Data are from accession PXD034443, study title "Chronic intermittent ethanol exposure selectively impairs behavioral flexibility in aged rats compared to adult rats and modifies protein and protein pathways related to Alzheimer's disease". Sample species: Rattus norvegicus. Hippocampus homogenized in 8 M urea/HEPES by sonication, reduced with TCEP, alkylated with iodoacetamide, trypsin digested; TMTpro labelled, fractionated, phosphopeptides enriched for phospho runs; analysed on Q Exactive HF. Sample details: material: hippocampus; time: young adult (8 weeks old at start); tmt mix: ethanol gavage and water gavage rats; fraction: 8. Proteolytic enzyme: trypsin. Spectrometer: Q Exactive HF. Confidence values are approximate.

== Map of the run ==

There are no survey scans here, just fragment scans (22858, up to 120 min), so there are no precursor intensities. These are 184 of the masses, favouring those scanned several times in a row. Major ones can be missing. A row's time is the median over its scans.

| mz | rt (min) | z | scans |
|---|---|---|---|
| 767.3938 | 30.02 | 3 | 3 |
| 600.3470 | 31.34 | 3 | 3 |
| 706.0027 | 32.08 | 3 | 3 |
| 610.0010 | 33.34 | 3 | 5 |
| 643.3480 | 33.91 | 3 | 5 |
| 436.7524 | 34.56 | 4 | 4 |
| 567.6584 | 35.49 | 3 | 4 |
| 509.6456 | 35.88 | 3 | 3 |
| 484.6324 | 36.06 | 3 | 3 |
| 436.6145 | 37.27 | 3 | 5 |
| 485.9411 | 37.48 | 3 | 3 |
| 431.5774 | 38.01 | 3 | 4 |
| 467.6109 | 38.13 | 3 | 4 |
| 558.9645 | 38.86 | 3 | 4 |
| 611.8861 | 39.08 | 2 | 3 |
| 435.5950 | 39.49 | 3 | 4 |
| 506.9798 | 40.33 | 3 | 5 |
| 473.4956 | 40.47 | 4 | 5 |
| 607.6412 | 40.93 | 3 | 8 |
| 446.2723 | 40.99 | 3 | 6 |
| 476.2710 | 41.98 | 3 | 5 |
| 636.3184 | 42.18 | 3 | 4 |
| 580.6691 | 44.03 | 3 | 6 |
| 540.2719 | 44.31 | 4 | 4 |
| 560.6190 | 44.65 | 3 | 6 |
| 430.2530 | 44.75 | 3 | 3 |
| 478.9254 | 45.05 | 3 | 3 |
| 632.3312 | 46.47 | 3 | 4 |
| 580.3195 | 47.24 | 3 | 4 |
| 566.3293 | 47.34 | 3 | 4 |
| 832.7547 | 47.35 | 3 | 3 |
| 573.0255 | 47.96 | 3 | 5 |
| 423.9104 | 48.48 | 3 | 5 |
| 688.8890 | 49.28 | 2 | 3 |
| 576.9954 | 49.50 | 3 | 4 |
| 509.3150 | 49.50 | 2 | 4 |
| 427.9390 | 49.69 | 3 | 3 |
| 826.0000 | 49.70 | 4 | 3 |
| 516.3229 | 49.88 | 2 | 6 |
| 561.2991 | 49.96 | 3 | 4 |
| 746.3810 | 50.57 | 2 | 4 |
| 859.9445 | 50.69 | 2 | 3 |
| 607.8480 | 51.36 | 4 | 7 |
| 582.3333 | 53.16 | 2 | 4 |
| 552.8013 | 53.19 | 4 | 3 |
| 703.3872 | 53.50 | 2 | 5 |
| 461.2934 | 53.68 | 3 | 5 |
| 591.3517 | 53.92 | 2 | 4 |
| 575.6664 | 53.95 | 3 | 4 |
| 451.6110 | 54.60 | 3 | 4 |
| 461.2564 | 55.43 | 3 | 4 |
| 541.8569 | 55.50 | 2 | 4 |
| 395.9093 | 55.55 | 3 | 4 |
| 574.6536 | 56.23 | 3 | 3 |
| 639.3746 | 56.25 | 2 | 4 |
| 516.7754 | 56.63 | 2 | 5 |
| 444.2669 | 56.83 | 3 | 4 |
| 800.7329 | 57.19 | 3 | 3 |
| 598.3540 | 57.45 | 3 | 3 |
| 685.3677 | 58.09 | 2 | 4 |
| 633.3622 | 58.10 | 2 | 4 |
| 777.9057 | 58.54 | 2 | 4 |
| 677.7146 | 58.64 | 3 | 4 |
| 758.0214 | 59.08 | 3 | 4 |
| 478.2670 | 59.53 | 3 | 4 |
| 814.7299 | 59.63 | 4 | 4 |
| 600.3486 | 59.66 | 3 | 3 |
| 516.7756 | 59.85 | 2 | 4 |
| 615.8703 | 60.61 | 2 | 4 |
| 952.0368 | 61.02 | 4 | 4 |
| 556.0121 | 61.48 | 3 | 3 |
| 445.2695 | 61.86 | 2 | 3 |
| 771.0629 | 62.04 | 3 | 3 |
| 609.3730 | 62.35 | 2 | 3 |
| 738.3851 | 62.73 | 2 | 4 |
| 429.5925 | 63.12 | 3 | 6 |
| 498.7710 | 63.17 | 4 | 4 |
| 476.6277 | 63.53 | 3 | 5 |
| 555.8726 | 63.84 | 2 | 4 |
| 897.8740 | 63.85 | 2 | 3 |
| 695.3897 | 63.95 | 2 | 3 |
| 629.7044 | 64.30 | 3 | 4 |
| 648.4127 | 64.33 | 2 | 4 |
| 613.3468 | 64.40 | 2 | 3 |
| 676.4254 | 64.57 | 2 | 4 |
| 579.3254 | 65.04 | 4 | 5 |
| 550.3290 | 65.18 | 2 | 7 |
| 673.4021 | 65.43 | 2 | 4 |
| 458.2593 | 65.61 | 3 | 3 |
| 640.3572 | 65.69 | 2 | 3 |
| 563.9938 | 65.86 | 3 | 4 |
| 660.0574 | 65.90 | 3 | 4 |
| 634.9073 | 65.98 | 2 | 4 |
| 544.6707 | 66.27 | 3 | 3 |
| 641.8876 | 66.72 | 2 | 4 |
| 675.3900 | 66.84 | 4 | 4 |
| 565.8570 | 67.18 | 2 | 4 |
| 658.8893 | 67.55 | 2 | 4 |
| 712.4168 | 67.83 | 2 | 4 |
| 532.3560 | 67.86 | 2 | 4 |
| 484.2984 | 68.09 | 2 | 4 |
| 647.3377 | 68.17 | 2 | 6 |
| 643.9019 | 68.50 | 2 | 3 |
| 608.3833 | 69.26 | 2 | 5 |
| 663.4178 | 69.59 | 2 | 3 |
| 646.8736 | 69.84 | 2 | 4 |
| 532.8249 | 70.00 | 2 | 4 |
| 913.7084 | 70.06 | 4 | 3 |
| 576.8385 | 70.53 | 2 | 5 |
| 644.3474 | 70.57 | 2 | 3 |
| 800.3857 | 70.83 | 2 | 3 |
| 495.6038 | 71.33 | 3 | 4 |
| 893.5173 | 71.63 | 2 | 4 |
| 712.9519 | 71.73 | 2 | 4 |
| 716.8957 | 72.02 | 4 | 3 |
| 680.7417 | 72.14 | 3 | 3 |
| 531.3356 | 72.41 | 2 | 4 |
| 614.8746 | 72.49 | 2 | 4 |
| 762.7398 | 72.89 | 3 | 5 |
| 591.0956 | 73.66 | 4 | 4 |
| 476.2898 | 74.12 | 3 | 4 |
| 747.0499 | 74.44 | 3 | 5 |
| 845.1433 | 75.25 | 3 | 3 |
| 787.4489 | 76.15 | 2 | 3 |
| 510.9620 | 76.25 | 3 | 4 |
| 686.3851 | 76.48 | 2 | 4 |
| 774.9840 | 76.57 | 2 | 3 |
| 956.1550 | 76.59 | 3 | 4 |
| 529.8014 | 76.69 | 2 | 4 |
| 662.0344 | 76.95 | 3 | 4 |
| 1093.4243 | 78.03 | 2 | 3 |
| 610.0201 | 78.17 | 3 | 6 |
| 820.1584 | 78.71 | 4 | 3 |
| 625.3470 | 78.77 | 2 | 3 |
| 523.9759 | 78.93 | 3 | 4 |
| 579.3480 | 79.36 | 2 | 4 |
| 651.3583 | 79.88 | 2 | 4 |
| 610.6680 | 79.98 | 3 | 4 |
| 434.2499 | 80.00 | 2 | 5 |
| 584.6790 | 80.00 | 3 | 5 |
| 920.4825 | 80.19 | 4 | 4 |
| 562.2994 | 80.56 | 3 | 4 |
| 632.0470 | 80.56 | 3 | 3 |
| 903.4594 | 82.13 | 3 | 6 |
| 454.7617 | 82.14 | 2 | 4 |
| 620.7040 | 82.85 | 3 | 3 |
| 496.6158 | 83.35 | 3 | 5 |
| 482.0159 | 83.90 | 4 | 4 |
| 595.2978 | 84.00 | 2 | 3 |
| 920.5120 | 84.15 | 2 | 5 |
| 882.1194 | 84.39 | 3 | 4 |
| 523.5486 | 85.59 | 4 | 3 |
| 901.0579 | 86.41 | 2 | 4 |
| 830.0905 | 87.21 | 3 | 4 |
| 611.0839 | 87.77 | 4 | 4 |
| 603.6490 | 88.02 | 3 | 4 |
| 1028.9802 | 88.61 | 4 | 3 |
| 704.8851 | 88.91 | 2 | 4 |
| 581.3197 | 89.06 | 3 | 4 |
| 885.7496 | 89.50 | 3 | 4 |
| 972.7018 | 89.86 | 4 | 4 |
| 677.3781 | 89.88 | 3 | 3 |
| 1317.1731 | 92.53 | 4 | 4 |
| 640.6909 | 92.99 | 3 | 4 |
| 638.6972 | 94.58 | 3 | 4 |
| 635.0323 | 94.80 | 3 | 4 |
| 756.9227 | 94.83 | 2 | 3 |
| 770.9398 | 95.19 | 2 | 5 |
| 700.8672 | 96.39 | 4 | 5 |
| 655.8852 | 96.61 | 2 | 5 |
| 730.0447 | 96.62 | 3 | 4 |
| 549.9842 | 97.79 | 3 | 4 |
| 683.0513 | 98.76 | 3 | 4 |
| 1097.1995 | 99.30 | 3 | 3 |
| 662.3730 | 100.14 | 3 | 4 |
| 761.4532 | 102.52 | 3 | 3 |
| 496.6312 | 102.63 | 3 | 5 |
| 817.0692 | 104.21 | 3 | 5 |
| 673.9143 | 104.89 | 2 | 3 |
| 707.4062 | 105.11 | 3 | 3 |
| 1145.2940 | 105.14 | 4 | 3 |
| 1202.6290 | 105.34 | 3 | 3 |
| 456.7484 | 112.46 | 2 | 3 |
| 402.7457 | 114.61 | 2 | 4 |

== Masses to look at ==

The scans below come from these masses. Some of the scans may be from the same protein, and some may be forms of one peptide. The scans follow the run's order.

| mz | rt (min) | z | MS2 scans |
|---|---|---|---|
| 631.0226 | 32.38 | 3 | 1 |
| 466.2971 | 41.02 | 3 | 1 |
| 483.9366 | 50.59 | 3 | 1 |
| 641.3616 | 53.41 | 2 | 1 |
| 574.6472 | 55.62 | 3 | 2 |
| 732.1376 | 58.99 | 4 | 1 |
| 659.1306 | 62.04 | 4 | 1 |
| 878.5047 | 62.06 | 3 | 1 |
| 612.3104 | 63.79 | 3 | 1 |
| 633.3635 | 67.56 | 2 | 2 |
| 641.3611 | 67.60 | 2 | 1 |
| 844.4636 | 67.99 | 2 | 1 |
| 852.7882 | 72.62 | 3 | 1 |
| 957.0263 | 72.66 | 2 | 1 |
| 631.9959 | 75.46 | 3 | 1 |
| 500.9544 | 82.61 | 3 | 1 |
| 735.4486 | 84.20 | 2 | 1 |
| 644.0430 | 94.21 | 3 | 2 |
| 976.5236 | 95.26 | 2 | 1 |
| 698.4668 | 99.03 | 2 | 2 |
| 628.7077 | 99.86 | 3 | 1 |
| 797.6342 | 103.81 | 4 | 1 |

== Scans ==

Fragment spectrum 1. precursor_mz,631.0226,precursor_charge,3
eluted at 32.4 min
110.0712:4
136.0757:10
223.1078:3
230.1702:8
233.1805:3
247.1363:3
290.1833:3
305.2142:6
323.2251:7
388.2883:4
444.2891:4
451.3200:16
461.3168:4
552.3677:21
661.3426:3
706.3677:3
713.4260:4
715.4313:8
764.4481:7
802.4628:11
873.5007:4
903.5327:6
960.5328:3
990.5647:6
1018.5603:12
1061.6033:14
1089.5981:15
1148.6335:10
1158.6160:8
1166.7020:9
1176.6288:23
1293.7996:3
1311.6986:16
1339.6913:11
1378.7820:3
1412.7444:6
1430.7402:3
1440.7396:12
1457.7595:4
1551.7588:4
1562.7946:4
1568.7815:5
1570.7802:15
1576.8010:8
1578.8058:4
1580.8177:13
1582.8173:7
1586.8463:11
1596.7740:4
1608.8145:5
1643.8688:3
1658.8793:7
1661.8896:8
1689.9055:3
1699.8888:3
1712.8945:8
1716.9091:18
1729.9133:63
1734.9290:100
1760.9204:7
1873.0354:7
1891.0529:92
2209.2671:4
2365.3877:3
Possible identities:
#1 [TMTpro]-RPTANSSASYTK[TMTpro] | 99%
From: DnaJ homolog subfamily C member 27 (Dnajc27, Q6IML7)
Annotation: 136.0757 Y immonium, 305.2142 cleaved tag, 451.3200 y1, 461.3168 b1, 552.3677 y2, 661.3426 b10-H2O^2, 713.4260 b4-NH3, 715.4313 y3, 802.4628 y4, 873.5007 y5, 960.5328 y6, 990.5647 a7, 1018.5603 b7, 1061.6033 a8, 1089.5981 b8, 1148.6335 a9, 1158.6160 b9-H2O, 1176.6288 b9, 1311.6986 a10, 1339.6913 b10, 1412.7444 y11-H2O, 1430.7402 y11, 1440.7396 b11, 1891.0529 p

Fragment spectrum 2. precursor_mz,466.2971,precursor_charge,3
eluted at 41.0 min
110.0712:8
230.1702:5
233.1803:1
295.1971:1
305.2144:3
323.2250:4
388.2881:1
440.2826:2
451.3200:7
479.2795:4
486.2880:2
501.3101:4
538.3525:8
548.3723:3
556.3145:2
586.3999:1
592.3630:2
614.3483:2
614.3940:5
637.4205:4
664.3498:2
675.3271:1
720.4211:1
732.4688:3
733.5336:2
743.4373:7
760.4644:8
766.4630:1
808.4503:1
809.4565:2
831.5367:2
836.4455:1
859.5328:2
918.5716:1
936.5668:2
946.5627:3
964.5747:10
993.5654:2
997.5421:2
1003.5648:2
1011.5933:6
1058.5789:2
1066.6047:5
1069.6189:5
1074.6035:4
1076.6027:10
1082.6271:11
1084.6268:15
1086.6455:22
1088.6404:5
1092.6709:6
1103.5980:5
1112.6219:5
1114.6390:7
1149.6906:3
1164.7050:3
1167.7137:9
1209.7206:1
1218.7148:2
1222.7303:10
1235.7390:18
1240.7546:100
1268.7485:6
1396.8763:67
Possible identities:
#1 [TMTpro]-RGLEVSK[TMTpro] | 90%
From: Coronin-1B (Coro1b, O89046)
Annotation: 305.2144 cleaved tag, 451.3200 y1, 501.3101 b2-NH3, 538.3525 y2, 614.3940 b3-NH3, 637.4205 y3, 732.4688 a4, 743.4373 b4-NH3, 760.4644 b4, 766.4630 y4, 831.5367 a5, 859.5328 b5, 918.5716 a6, 936.5668 y6, 946.5627 b6, 1396.8763 p

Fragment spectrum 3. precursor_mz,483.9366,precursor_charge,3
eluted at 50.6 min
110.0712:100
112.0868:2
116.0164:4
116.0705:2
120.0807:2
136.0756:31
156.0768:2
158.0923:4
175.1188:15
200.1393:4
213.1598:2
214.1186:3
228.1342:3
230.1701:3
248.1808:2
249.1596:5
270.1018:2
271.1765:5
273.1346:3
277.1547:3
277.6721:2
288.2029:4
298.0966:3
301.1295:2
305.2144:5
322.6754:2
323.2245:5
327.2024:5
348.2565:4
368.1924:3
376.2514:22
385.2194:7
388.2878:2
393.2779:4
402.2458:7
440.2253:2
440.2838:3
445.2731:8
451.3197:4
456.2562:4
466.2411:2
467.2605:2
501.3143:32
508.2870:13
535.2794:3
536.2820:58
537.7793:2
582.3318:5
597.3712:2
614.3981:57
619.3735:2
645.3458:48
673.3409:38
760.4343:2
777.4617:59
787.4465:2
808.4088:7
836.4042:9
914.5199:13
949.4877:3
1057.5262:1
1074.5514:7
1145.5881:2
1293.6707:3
Possible identities:
#1 [TMTpro]-AC[Carbamidomethyl]HYIVNLR | 99%
From: Voltage-dependent R-type calcium channel subunit alpha-1E (Cacna1e, Q07652)
Annotation: 110.0712 H immonium, 112.0868 R-NH3 immonium, 136.0756 Y immonium, 158.0923 y1-NH3, 175.1188 y1, 200.1393 int(NL-CO), 213.1598 int(IV), 214.1186 int(VN), 228.1342 int(NL), 249.1596 int(YI-CO), 270.1018 int(C[Carbamidomethyl]H-CO), 271.1765 y2-NH3, 273.1346 int(HY-CO), 277.1547 int(YI), 288.2029 y2, 298.0966 int(C[Carbamidomethyl]H), 301.1295 int(HY), 305.2144 cleaved tag, 327.2024 int(IVN), 348.2565 a1, 376.2514 b1, 385.2194 y3-NH3, 402.2458 y3, 440.2838 int(IVNL), 466.2411 b5-H2O^2, 501.3143 y4, 508.2870 a2, 536.2820 b2, 537.7793 y8^2, 597.3712 y5-NH3, 614.3981 y5, 645.3458 a3, 673.3409 b3, 760.4343 y6-NH3, 777.4617 y6, 808.4088 a4, 836.4042 b4, 914.5199 y7, 949.4877 b5, 1057.5262 y8-NH3, 1074.5514 y8

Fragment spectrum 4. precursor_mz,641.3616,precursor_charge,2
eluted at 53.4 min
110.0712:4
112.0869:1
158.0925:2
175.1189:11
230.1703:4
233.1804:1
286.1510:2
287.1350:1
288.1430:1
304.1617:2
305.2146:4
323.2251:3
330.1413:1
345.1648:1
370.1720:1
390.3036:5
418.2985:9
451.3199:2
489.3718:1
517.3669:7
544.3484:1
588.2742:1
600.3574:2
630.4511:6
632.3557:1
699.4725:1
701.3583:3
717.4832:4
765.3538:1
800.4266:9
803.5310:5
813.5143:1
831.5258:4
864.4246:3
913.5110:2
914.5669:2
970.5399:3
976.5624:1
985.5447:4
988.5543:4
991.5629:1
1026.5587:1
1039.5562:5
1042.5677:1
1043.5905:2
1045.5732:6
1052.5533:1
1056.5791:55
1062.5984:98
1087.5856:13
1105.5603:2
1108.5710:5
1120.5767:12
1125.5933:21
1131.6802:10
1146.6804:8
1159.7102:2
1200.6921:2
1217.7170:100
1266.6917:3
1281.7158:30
Possible identities:
#1 [TMTpro]-IVLSNM[Oxidation]ER | 90%
From: Inositol monophosphatase 1 (Impa1, P97697)
Annotation: 112.0869 R-NH3 immonium, 158.0925 y1-NH3, 175.1189 y1, 286.1510 y2-H2O, 287.1350 y2-NH3, 304.1617 y2, 305.2146 cleaved tag, 390.3036 a1, 418.2985 b1, 489.3718 a2, 517.3669 b2, 588.2742 y5-CH4SO, 630.4511 b3, 632.3557 p-H2O^2, 699.4725 b4-H2O, 701.3583 y6-CH4SO, 717.4832 b4, 765.3538 y6, 800.4266 y7-CH4SO, 803.5310 a5, 813.5143 b5-H2O, 831.5258 b5, 864.4246 y7, 914.5669 b6-CH4SO, 1281.7158 p

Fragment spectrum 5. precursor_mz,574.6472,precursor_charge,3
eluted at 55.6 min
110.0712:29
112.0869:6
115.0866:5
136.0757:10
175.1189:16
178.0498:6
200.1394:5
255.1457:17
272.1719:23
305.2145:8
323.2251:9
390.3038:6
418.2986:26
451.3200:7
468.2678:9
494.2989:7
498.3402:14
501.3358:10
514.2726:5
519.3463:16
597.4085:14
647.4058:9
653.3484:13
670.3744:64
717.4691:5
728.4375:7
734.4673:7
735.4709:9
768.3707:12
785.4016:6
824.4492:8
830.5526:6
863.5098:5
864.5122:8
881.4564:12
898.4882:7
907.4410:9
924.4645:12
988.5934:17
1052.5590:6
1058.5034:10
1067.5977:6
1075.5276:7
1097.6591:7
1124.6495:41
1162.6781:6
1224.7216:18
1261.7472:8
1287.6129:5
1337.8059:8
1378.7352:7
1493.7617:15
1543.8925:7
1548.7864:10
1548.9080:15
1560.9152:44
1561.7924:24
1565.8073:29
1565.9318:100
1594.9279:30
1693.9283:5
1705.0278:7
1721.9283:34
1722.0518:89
Possible identities: none found

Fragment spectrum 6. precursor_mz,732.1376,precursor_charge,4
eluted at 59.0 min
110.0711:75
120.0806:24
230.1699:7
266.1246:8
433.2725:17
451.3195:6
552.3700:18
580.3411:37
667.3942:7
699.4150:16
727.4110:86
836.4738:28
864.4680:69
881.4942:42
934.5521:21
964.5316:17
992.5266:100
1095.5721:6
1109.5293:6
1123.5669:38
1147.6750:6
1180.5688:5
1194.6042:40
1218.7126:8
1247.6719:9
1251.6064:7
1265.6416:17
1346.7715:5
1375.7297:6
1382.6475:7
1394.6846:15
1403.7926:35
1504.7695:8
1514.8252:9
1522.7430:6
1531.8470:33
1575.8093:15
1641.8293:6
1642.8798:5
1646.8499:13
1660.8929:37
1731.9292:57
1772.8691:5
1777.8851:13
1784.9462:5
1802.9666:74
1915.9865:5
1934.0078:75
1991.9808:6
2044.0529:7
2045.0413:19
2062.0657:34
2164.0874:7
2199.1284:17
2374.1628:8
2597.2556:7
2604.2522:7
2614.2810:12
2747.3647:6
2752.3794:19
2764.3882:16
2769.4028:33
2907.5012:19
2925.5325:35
Possible identities:
#1 [TMTpro]-QFFHQMAAEQGQAGRPAVDTK[TMTpro] | 99%
From: Proline dehydrogenase (Prodh, F1MAR6)
Annotation: 110.0711 H immonium, 120.0806 F immonium, 266.1246 int(HQ), 433.2725 b1, 451.3195 y1, 552.3700 y2, 580.3411 b2, 667.3942 y3, 699.4150 a3, 727.4110 b3, 836.4738 a4, 864.4680 b4, 934.5521 y6, 964.5316 a5, 992.5266 b5, 1095.5721 a6, 1123.5669 b6, 1147.6750 y8, 1194.6042 b7, 1218.7126 y9, 1265.6416 b8, 1346.7715 y10, 1394.6846 b9, 1403.7926 y11, 1514.8252 y12-NH3, 1522.7430 b10, 1531.8470 y12, 1642.8798 y13-H2O, 1660.8929 y13, 1731.9292 y14, 1784.9462 y15-H2O, 1802.9666 y15, 1915.9865 y16-H2O, 1934.0078 y16, 1991.9808 b15, 2044.0529 y17-H2O, 2045.0413 y17-NH3, 2062.0657 y17, 2199.1284 y18, 2374.1628 b19, 2925.5325 p

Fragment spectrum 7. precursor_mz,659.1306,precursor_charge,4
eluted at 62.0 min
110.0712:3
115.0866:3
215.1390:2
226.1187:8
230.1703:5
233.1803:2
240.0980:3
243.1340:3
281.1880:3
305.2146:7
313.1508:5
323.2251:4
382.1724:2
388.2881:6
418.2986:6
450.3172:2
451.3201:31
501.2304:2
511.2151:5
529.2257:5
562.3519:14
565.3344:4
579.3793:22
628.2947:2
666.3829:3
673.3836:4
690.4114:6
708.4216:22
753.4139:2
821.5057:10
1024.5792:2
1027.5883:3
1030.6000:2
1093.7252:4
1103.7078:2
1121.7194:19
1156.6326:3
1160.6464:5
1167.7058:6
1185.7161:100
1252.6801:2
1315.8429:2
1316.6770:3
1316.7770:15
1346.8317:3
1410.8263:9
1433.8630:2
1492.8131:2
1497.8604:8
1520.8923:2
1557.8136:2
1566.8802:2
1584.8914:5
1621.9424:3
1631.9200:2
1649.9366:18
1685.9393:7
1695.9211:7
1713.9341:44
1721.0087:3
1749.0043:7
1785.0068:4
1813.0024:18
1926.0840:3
Possible identities:
#1 [TMTpro]-LM[Oxidation]TSK[TMTpro]PQSSEVLEQK[TMTpro] | 99%
From: NADH:ubiquinone oxidoreductase subunit V3 (Ndufv3, G3V644)
Annotation: 215.1390 int(LE-CO), 226.1187 int(PQ), 243.1340 int(LE), 305.2146 cleaved tag, 313.1508 int(PQS), 418.2986 b1, 451.3201 y1, 529.2257 int(PQSSE), 562.3519 y2-NH3, 565.3344 b2, 579.3793 y2, 628.2947 int(PQSSEV), 666.3829 b3, 690.4114 y3-H2O, 708.4216 y3, 753.4139 b4, 821.5057 y4, 1121.7194 b5-CH4SO, 1167.7058 b5-H2O, 1185.7161 b5, 1346.8317 b7-CH4SO, 1410.8263 b7, 1433.8630 b8-CH4SO, 1497.8604 b8, 1520.8923 b9-CH4SO, 1566.8802 b9-H2O, 1584.8914 b9, 1649.9366 b10-CH4SO, 1685.9393 a10, 1695.9211 b10-H2O, 1713.9341 b10, 1749.0043 b11-CH4SO, 1785.0068 a11, 1813.0024 b11, 1926.0840 b12

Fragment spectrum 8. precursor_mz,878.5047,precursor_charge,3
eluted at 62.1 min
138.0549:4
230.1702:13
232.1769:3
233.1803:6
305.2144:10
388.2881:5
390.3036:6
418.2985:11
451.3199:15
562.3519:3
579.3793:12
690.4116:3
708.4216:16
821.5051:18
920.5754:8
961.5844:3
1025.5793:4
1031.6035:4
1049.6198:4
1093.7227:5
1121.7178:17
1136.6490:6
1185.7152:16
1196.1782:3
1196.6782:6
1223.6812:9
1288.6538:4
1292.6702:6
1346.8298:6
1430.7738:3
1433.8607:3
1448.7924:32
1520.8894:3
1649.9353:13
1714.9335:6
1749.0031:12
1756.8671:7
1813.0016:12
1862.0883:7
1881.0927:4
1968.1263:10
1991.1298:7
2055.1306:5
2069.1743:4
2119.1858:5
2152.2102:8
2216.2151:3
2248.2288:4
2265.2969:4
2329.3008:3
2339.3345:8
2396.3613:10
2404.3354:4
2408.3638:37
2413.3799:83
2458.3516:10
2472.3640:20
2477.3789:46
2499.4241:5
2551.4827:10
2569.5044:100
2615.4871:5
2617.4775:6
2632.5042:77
Same neutral mass as scan 7, at another charge and at about the same time. Shared peaks include that scan's b1, b5, b11, y1, y2, y3 and y4.
Possible identities:
#1 [TMTpro]-LM[Oxidation]TSK[TMTpro]PQSSEVLEQK[TMTpro] | 99%
From: NADH:ubiquinone oxidoreductase subunit V3 (Ndufv3, G3V644)
Annotation: 305.2144 cleaved tag, 390.3036 a1, 418.2985 b1, 451.3199 y1, 562.3519 y2-NH3, 579.3793 y2, 690.4116 y3-H2O, 708.4216 y3, 821.5051 y4, 920.5754 y5, 1031.6035 y6-H2O, 1049.6198 y6, 1121.7178 b5-CH4SO, 1136.6490 y7, 1185.7152 b5, 1223.6812 y8, 1346.8298 b7-CH4SO, 1430.7738 y10-H2O, 1433.8607 b8-CH4SO, 1448.7924 y10, 1520.8894 b9-CH4SO, 1649.9353 b10-CH4SO, 1749.0031 b11-CH4SO, 1813.0016 b11, 1862.0883 b12-CH4SO, 1881.0927 y11, 1968.1263 y12, 1991.1298 b13-CH4SO, 2055.1306 b13, 2069.1743 y13, 2119.1858 b14-CH4SO, 2152.2102 y14-CH4SO, 2216.2151 y14

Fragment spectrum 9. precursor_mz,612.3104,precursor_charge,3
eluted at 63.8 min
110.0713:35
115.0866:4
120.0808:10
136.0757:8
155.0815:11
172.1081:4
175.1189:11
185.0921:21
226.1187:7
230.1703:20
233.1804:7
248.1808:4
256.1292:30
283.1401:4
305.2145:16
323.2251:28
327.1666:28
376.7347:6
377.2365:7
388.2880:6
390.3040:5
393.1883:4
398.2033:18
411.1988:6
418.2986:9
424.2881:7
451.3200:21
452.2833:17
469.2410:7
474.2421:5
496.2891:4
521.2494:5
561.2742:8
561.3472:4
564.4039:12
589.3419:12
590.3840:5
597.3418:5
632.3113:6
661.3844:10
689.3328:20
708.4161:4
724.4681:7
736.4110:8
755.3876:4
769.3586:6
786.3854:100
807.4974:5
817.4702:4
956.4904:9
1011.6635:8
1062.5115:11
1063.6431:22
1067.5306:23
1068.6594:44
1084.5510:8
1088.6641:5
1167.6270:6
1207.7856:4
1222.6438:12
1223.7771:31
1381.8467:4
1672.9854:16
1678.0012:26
Possible identities:
#1 [Acetyl]-AAAAAAGPGAGAGIPGASGGGGAR | 99%
From: Solute carrier family 35 member E1 (Slc35e1, P0C6B1)
Annotation: 175.1189 y1, 185.0921 b2, 226.1187 int(AGP), 256.1292 b3, 283.1401 int(AGPG), 327.1666 b4, 398.2033 b5, 411.1988 int(PGAGAG), 469.2410 b6, 474.2421 y6, 561.2742 y7, 632.3113 y8, 689.3328 y9, 769.3586 y10-NH3, 786.3854 y10, 956.4904 y12, 1067.5306 y14-NH3, 1084.5510 y14

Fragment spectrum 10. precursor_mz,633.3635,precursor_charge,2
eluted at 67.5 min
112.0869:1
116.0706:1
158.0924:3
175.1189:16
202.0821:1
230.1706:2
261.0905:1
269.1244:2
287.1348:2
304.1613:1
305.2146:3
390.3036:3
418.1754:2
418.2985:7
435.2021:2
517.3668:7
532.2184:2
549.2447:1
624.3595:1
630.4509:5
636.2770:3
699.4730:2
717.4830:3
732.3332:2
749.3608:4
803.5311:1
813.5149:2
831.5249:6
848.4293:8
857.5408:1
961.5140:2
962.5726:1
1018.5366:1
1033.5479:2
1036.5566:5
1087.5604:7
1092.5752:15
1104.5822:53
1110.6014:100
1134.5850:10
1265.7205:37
Compared with scan 4, the neutral mass is about 16.00 Da lighter. The peaks in common include scan 4's b1, b2, b3, b4, b5, y1 and y2. Shifted by that mass: that scan's y6 to 749.3608, y7 to 848.4293.
Possible identities:
#1 [TMTpro]-IVLSNMER | 99%
From: Inositol monophosphatase 1 (Impa1, P97697)
Annotation: 112.0869 R-NH3 immonium, 158.0924 y1-NH3, 175.1189 y1, 287.1348 y2-NH3, 304.1613 y2, 305.2146 cleaved tag, 390.3036 a1, 418.1754 y3-NH3, 418.2985 b1, 435.2021 y3, 517.3668 b2, 532.2184 y4-NH3, 549.2447 y4, 624.3595 p-H2O^2, 630.4509 b3, 636.2770 y5, 699.4730 b4-H2O, 717.4830 b4, 732.3332 y6-NH3, 749.3608 y6, 803.5311 a5, 813.5149 b5-H2O, 831.5249 b5, 848.4293 y7, 962.5726 b6, 1265.7205 p

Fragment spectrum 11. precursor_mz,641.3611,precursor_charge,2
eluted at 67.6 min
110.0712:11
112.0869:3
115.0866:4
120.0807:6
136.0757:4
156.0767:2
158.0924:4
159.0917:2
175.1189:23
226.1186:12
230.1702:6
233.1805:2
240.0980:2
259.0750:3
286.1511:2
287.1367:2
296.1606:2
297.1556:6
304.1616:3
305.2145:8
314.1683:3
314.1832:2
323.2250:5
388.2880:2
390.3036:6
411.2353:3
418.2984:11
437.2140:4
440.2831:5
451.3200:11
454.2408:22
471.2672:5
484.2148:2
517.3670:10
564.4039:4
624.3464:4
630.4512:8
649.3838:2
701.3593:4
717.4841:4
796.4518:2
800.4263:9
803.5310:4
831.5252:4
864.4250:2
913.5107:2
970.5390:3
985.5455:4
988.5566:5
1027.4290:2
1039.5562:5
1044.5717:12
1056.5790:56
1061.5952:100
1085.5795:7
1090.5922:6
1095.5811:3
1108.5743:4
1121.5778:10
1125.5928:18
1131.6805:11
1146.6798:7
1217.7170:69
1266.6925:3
The same precursor as scan 4, but 14 min later. Shared peaks include scan 4's b1, b2, b3, b4, b5, y1, y2 and y7.
Possible identities:
#1 [TMTpro]-IVLSNM[Oxidation]ER | 99%
From: Inositol monophosphatase 1 (Impa1, P97697)
Annotation: 112.0869 R-NH3 immonium, 158.0924 y1-NH3, 175.1189 y1, 286.1511 y2-H2O, 287.1367 y2-NH3, 304.1616 y2, 305.2145 cleaved tag, 390.3036 a1, 418.2984 b1, 517.3670 b2, 630.4512 b3, 701.3593 y6-CH4SO, 717.4841 b4, 800.4263 y7-CH4SO, 803.5310 a5, 831.5252 b5, 864.4250 y7

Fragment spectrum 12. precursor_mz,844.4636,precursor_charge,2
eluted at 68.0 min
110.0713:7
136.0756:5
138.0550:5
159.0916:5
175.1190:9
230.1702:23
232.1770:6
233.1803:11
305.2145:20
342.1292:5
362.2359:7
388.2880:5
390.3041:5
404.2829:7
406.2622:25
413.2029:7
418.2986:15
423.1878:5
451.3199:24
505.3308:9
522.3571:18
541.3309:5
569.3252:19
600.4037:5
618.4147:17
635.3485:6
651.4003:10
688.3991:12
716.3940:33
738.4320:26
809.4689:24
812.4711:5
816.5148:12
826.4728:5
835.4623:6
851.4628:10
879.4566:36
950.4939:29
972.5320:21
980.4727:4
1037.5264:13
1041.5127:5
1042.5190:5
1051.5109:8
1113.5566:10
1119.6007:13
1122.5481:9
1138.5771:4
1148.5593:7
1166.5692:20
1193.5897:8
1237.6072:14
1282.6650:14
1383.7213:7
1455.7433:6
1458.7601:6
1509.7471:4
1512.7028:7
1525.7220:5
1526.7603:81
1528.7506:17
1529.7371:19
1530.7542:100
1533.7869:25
Possible identities:
#1 [TMTpro]-TYFYASEAK[TMTpro] | 99%
From: Proline dehydrogenase (Prodh, F1MAR6)
Annotation: 136.0756 Y immonium, 305.2145 cleaved tag, 406.2622 b1, 451.3199 y1, 505.3308 y2-NH3, 522.3571 y2, 541.3309 a2, 569.3252 b2, 651.4003 y3, 688.3991 a3, 716.3940 b3, 738.4320 y4, 809.4689 y5, 835.4623 p-H2O^2, 851.4628 a4, 879.4566 b4, 950.4939 b5, 972.5320 y6, 1037.5264 b6, 1119.6007 y7, 1138.5771 a7, 1148.5593 b7-H2O, 1166.5692 b7, 1237.6072 b8, 1282.6650 y8

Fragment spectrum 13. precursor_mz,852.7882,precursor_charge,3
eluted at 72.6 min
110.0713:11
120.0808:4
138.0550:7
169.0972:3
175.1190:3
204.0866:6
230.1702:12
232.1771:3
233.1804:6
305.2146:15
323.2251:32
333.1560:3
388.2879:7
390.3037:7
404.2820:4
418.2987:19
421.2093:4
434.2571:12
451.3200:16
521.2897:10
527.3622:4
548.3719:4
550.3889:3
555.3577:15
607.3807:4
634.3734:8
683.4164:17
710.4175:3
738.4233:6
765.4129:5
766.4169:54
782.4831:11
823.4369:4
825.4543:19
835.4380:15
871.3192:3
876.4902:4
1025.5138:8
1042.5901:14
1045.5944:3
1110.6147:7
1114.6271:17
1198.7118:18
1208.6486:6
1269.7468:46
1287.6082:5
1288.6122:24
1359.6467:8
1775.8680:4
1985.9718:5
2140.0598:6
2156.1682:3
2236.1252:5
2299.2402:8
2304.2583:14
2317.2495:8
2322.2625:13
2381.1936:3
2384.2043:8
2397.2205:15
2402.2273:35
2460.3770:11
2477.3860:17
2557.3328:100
Possible identities: not identified

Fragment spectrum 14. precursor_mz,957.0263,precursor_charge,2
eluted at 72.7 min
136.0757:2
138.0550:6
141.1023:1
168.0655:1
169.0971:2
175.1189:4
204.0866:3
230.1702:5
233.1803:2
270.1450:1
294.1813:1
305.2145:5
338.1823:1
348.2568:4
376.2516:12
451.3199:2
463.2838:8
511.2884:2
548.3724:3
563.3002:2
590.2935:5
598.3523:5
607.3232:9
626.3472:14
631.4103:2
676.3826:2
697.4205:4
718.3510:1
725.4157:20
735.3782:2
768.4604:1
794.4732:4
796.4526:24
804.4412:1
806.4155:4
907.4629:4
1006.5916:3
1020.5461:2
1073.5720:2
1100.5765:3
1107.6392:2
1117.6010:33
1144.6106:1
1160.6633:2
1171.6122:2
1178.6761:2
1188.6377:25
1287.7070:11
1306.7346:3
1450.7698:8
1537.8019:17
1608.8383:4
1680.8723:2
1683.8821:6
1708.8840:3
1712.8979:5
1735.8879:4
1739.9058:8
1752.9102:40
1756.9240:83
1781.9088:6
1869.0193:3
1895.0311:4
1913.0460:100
Possible identities:
#1 [TMTpro]-ASYVAPLTAQPATYR | 99%
From: RNA-binding protein 14 (Rbm14, M0R9Q1)
Annotation: 136.0757 Y immonium, 141.1023 int(AP-CO), 169.0971 int(AP), 175.1189 y1, 270.1450 int(PAT), 305.2145 cleaved tag, 338.1823 y2, 348.2568 a1, 376.2516 b1, 463.2838 b2, 511.2884 int(PLTAQ), 590.2935 y5-NH3, 598.3523 a3, 607.3232 y5, 626.3472 b3, 697.4205 a4, 718.3510 y6-NH3, 725.4157 b4, 735.3782 y6, 768.4604 a5, 796.4526 b5, 806.4155 y7, 907.4629 y8, 1006.5916 b7, 1020.5461 y9, 1100.5765 y10-NH3, 1107.6392 b8, 1117.6010 y10, 1160.6633 b9-H2O, 1171.6122 y11-NH3, 1178.6761 b9, 1188.6377 y11, 1287.7070 y12, 1306.7346 b10, 1450.7698 y13, 1537.8019 y14, 1913.0460 p

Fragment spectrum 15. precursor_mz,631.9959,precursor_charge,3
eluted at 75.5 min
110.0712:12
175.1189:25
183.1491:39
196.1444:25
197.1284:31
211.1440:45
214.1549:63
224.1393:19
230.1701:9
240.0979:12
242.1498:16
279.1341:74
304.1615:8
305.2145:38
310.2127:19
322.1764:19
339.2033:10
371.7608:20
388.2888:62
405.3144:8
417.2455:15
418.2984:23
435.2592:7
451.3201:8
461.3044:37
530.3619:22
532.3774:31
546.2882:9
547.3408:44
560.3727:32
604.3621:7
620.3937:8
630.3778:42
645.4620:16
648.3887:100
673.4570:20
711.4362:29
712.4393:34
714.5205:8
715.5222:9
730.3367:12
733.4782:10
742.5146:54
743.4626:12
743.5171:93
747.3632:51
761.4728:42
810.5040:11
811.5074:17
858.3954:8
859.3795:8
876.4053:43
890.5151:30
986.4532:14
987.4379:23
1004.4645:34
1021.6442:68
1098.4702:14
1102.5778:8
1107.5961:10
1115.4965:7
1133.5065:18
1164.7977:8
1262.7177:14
Possible identities:
#1 [TMTpro]-LETLEQENSELER | 99%
From: Coiled coil domain containing 88A (Ccdc88a, A0A8I6A5W7)
Annotation: 175.1189 y1, 304.1615 y2, 305.2145 cleaved tag, 417.2455 y3, 418.2984 b1, 546.2882 y4, 547.3408 b2, 620.3937 a3, 630.3778 b3-H2O, 648.3887 b3, 730.3367 y6-NH3, 733.4782 a4, 743.4626 b4-H2O, 747.3632 y6, 761.4728 b4, 858.3954 y7-H2O, 859.3795 y7-NH3, 876.4053 y7, 890.5151 b5, 986.4532 y8-H2O, 987.4379 y8-NH3, 1004.4645 y8, 1115.4965 y9-H2O, 1133.5065 y9

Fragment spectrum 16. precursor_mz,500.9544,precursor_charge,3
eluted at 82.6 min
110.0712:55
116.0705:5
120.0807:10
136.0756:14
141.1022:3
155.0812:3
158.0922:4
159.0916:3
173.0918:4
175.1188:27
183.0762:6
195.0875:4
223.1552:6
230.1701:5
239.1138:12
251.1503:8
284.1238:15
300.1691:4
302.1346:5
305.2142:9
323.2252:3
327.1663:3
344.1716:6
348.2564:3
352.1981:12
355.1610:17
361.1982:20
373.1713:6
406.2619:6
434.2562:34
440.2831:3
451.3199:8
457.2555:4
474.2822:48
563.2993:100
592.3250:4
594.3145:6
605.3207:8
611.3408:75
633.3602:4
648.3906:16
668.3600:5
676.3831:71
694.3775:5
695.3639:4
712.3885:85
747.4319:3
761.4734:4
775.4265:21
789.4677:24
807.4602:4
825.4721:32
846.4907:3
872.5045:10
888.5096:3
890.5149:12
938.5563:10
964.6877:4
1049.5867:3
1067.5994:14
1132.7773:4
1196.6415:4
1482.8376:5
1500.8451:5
Possible identities:
#1 [TMTpro]-EELLTHLWR | 99%
From: Carnosine dipeptidase 1 (Cndp1, A0ABK0LBE7)
Annotation: 110.0712 H immonium, 158.0922 y1-NH3, 159.0916 W immonium, 175.1188 y1, 223.1552 int(HL-CO), 239.1138 int(TH), 251.1503 int(HL), 300.1691 int(LW), 305.2142 cleaved tag, 344.1716 y2-NH3, 352.1981 int(LTH), 361.1982 y2, 406.2619 a1, 434.2562 b1, 457.2555 y3-NH3, 474.2822 y3, 563.2993 b2, 594.3145 y4-NH3, 611.3408 y4, 648.3906 a3, 676.3831 b3, 694.3775 y5-H2O, 695.3639 y5-NH3, 712.3885 y5, 761.4734 a4, 789.4677 b4, 807.4602 y6-H2O, 825.4721 y6, 872.5045 b5-H2O, 890.5149 b5, 938.5563 y7, 1049.5867 y8-H2O, 1067.5994 y8, 1500.8451 p

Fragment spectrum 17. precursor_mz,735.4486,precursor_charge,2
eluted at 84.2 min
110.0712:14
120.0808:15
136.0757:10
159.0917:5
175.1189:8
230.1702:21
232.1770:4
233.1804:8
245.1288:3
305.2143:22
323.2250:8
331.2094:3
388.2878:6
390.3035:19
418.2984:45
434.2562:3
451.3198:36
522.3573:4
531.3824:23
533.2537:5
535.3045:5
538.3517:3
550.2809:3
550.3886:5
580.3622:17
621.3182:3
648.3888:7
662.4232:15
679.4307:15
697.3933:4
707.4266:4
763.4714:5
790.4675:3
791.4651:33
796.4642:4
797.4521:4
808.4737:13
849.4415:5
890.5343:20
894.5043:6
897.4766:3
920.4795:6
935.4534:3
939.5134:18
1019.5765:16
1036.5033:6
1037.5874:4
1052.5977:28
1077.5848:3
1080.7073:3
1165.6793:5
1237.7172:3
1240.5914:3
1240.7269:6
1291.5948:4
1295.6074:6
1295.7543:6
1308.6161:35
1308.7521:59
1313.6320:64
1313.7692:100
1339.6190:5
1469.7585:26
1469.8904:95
Possible identities:
#1 [TMTpro]-ILMEVEK[TMTpro] | 99%
From: LUC7-like (Luc7l1, G3V9R0)
Annotation: 305.2143 cleaved tag, 390.3035 a1, 418.2984 b1, 451.3198 y1, 531.3824 b2, 580.3622 y2, 662.4232 b3, 679.4307 y3, 763.4714 a4, 790.4675 y4-H2O, 791.4651 b4, 808.4737 y4, 890.5343 b5, 939.5134 y5, 1019.5765 b6, 1052.5977 y6, 1469.8904 p
Looks chimeric with: [TMTpro]-ETGWAAPFMR [z=2] - 175.1189 y1, 535.3045 b2, 550.2809 y4, 621.3182 y5, 849.4415 b5, 920.4795 b6, 935.4534 y8, 1036.5033 y9

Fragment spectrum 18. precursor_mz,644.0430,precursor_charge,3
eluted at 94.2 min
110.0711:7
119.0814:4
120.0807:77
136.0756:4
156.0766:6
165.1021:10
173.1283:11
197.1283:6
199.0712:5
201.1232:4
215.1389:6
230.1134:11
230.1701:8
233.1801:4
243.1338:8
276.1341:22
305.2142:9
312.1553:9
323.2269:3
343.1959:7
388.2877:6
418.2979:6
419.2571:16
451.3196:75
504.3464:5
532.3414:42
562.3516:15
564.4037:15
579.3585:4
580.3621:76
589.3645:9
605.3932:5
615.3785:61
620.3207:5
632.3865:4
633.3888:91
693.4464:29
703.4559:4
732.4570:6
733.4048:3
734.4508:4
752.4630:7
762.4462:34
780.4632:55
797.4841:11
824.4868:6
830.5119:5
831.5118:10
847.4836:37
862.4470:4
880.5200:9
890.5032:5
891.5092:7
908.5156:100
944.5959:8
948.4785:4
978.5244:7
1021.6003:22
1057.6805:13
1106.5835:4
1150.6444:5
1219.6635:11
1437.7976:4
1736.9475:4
Possible identities:
#1 [TMTpro]-NLTFQLESLEK[TMTpro] | 99%
From: Coiled coil domain containing 88A (Ccdc88a, A0A8I6A5W7)
Annotation: 120.0807 F immonium, 173.1283 int(SL-CO), 197.1283 int(LT-H2O), 201.1232 int(SL), 215.1389 int(LT), 243.1338 int(LE), 276.1341 int(FQ), 305.2142 cleaved tag, 419.2571 b1, 451.3196 y1, 504.3464 a2, 532.3414 b2, 562.3516 y2-H2O, 580.3621 y2, 605.3932 a3, 615.3785 b3-H2O, 633.3888 b3, 693.4464 y3, 752.4630 a4, 762.4462 b4-H2O, 780.4632 b4, 880.5200 a5, 890.5032 b5-H2O, 891.5092 y5-H2O, 908.5156 b5, 1021.6003 b6, 1150.6444 b7, 1219.6635 b8-H2O

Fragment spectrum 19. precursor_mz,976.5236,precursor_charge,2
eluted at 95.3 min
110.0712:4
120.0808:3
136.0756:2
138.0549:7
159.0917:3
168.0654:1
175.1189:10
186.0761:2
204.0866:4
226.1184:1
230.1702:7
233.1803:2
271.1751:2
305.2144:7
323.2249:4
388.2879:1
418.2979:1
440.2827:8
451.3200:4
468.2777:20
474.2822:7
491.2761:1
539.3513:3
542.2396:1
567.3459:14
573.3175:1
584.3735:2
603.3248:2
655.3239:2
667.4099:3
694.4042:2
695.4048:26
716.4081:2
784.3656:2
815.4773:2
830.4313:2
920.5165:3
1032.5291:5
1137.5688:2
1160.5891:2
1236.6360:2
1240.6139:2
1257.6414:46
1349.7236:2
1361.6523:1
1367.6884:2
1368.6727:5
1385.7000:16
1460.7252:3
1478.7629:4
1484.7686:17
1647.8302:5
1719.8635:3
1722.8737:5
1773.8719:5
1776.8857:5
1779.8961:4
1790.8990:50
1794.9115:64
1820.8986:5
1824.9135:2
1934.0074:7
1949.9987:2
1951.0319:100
Possible identities:
#1 [TMTpro]-YVQPQGC[Carbamidomethyl]VLEWIR | 99%
From: Putative phospholipase B-like 2 (Plbd2, Q4QQW8)
Annotation: 136.0756 Y immonium, 159.0917 W immonium, 175.1189 y1, 226.1184 int(QP), 271.1751 y2-NH3, 305.2144 cleaved tag, 440.2827 a1, 468.2777 b1, 474.2822 y3, 539.3513 a2, 542.2396 int(PQGC[Carbamidomethyl]V), 567.3459 b2, 603.3248 y4, 655.3239 int(PQGC[Carbamidomethyl]VL), 667.4099 a3, 695.4048 b3, 716.4081 y5, 815.4773 y6, 920.5165 b5, 1032.5291 y8, 1137.5688 b7, 1160.5891 y9, 1236.6360 b8, 1240.6139 y10-NH3, 1257.6414 y10, 1349.7236 b9, 1367.6884 y11-H2O, 1368.6727 y11-NH3, 1385.7000 y11, 1478.7629 b10, 1484.7686 y12, 1647.8302 b11-NH3

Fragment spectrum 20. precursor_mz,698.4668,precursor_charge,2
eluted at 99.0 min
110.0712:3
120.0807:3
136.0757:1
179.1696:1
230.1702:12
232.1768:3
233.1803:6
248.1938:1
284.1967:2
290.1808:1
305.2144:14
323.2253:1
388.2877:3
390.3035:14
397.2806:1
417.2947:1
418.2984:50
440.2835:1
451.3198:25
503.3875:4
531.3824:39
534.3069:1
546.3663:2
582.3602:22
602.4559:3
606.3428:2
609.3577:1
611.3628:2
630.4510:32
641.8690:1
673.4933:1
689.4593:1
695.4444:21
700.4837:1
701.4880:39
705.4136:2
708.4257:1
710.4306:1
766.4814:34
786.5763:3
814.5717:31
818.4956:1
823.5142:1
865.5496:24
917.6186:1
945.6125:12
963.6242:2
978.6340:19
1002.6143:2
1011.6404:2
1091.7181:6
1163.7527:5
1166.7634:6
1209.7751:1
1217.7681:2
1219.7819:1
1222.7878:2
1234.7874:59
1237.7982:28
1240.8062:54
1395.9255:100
Possible identities:
#1 [TMTpro]-LIVALMK[TMTpro] | 70%
#2 [TMTpro]-IIVAIMK[TMTpro] | 15%
#3 [TMTpro]-ILVALMK[TMTpro] | 15%
Leucine and isoleucine cannot be told apart here.
From: Annexin A5 (Anxa5, P14668)
Annotation under the best match: 284.1967 int(IVA), 305.2144 cleaved tag, 390.3035 a1, 397.2806 int(IVAL), 418.2984 b1, 451.3198 y1, 503.3875 a2, 531.3824 b2, 582.3602 y2, 602.4559 a3, 630.4510 b3, 673.4933 a4, 689.4593 p-H2O^2, 695.4444 y3, 701.4880 b4, 766.4814 y4, 786.5763 a5, 814.5717 b5, 865.5496 y5, 917.6186 a6, 945.6125 b6, 978.6340 y6, 1395.9255 p

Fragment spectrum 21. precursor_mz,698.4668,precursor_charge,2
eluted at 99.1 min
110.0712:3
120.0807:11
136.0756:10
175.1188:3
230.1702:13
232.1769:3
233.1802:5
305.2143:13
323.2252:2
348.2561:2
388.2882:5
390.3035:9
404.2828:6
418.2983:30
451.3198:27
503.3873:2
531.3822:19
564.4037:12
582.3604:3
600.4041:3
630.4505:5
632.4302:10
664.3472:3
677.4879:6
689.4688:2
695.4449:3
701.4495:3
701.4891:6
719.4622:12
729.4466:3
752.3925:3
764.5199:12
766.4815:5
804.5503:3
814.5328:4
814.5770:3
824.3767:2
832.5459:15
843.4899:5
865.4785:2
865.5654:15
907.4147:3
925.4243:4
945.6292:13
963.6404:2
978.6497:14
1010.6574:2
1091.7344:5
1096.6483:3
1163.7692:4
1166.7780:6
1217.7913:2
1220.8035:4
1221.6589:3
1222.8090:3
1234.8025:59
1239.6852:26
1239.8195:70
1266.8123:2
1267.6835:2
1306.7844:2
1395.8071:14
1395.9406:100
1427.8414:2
Possible identities:
#1 [TMTpro]-LIVALMK[TMTpro] | 70%
#2 [TMTpro]-IIVAIMK[TMTpro] | 15%
#3 [TMTpro]-ILVALMK[TMTpro] | 15%
Leucine and isoleucine cannot be told apart here.
From: Annexin A5 (Anxa5, P14668)
Annotation under the best match: 305.2143 cleaved tag, 390.3035 a1, 418.2983 b1, 451.3198 y1, 503.3873 a2, 531.3822 b2, 582.3604 y2, 630.4505 b3, 695.4449 y3, 701.4891 b4, 766.4815 y4, 814.5770 b5

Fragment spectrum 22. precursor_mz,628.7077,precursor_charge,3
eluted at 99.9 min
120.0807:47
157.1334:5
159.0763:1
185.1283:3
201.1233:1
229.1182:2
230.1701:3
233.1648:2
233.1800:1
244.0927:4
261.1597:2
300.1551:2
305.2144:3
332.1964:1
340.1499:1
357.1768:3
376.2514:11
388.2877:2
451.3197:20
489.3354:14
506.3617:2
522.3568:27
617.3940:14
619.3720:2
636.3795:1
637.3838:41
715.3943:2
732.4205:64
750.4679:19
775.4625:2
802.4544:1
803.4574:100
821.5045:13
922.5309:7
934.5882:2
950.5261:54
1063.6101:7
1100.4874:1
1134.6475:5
Possible identities:
#1 [TMTpro]-ALQDAFLAIDAK[TMTpro] | 99%
From: Protein phosphatase 1G (Ppm1g, F1LNI5)
Annotation: 120.0807 F immonium, 157.1334 int(LA-CO), 185.1283 int(LA), 201.1233 int(ID-CO), 229.1182 int(ID), 233.1648 int(FL-CO), 244.0927 int(QD), 261.1597 int(FL), 300.1551 int(AID), 305.2144 cleaved tag, 332.1964 int(AFL), 357.1768 int(LQD), 376.2514 b1, 451.3197 y1, 489.3354 b2, 522.3568 y2, 617.3940 b3, 619.3720 y3-H2O, 637.3838 y3, 715.3943 b4-NH3, 732.4205 b4, 750.4679 y4, 775.4625 a5, 803.4574 b5, 821.5045 y5, 922.5309 a6, 934.5882 y6, 950.5261 b6, 1063.6101 b7, 1134.6475 b8

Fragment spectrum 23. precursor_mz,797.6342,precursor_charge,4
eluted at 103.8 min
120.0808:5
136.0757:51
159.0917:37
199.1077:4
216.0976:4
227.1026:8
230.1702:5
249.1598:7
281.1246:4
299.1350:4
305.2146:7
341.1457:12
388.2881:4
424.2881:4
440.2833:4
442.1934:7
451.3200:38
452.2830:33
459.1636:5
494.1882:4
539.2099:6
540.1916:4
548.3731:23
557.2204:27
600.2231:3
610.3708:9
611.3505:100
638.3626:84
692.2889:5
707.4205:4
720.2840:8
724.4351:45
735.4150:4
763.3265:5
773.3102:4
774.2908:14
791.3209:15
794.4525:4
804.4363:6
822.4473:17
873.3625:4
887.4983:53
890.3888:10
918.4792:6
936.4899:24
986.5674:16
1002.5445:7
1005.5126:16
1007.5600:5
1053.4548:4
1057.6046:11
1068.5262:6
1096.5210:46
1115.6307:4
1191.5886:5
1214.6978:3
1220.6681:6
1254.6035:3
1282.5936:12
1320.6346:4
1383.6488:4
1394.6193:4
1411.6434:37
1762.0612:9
Possible identities:
#1 [TMTpro]-FWPSNC[Carbamidomethyl]WEPENTDYAVYLC[Carbamidomethyl]K[TMTpro] | 99%
From: Regulator of G-protein signaling 7 (Rgs7, P49803)
Annotation: 120.0808 F immonium, 136.0757 Y immonium, 159.0917 W immonium, 199.1077 int(EP-CO), 216.0976 int(NT), 227.1026 int(EP), 281.1246 int(PSN-H2O), 299.1350 int(PSN), 305.2146 cleaved tag, 341.1457 int(PEN), 424.2881 a1, 442.1934 int(PENT), 451.3200 y1, 452.2830 b1, 459.1636 int(PSNC[Carbamidomethyl]), 494.1882 int(NTDY), 557.2204 int(PENTD), 610.3708 a2, 611.3505 y2, 638.3626 b2, 707.4205 a3, 720.2840 int(PENTDY), 724.4351 y3, 735.4150 b3, 774.2908 int(PSNC[Carbamidomethyl]WE), 794.4525 a4, 804.4363 b4-H2O, 822.4473 b4, 887.4983 y4, 918.4792 b5-H2O, 936.4899 b5, 986.5674 y5, 1057.6046 y6, 1068.5262 a6, 1096.5210 b6, 1220.6681 y7, 1254.6035 a7, 1282.5936 b7, 1383.6488 a8, 1394.6193 b8-NH3, 1411.6434 b8

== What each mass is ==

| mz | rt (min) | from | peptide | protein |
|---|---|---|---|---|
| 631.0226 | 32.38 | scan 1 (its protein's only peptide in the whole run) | [TMTpro]-RPTANSSASYTK[TMTpro] | Dnajc27 (rests on one peptide) |
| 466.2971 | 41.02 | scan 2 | [TMTpro]-RGLEVSK[TMTpro] | Coro1b |
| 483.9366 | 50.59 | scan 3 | [TMTpro]-AC[Carbamidomethyl]HYIVNLR | Cacna1e |
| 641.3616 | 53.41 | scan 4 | [TMTpro]-IVLSNM[Oxidation]ER | Impa1 |
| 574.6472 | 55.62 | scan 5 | unassigned | - |
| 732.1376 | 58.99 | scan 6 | [TMTpro]-QFFHQMAAEQGQAGRPAVDTK[TMTpro] | Prodh |
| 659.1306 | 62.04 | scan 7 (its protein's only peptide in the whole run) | [TMTpro]-LM[Oxidation]TSK[TMTpro]PQSSEVLEQK[TMTpro] | Ndufv3 (rests on one peptide) |
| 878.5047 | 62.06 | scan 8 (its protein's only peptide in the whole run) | [TMTpro]-LM[Oxidation]TSK[TMTpro]PQSSEVLEQK[TMTpro] | Ndufv3 (rests on one peptide) |
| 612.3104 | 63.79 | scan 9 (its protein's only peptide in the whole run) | [Acetyl]-AAAAAAGPGAGAGIPGASGGGGAR | Slc35e1 (rests on one peptide) |
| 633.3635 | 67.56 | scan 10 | [TMTpro]-IVLSNMER | Impa1 |
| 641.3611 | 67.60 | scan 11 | [TMTpro]-IVLSNM[Oxidation]ER | Impa1 |
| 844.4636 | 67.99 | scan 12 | [TMTpro]-TYFYASEAK[TMTpro] | Prodh |
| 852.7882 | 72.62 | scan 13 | unassigned | - |
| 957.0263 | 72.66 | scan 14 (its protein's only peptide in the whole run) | [TMTpro]-ASYVAPLTAQPATYR | Rbm14 (rests on one peptide) |
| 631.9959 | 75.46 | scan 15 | [TMTpro]-LETLEQENSELER | Ccdc88a |
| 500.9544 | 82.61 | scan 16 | [TMTpro]-EELLTHLWR | Cndp1 |
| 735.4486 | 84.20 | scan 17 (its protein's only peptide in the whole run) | [TMTpro]-ILMEVEK[TMTpro] | Luc7l1 (rests on one peptide) |
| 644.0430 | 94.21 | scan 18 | [TMTpro]-NLTFQLESLEK[TMTpro] | Ccdc88a |
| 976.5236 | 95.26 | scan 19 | [TMTpro]-YVQPQGC[Carbamidomethyl]VLEWIR | Plbd2 |
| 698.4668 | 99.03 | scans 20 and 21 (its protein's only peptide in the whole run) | [TMTpro]-LIVALMK[TMTpro] (I or L uncertain) | Anxa5 (rests on one peptide) |
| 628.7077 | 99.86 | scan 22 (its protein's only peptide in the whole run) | [TMTpro]-ALQDAFLAIDAK[TMTpro] | Ppm1g (rests on one peptide) |
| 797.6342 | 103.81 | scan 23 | [TMTpro]-FWPSNC[Carbamidomethyl]WEPENTDYAVYLC[Carbamidomethyl]K[TMTpro] | Rgs7 |

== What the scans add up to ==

- Scans 6 and 12: 2 peptides of Proline dehydrogenase (Prodh, F1MAR6). These scans cover residues 225-233 and 282-302 of its 626 residues.
- Scans 15 and 18: 2 peptides of Coiled coil domain containing 88A (Ccdc88a, A0A8I6A5W7). These scans cover residues 658-670 and 684-694 of its 1873 residues.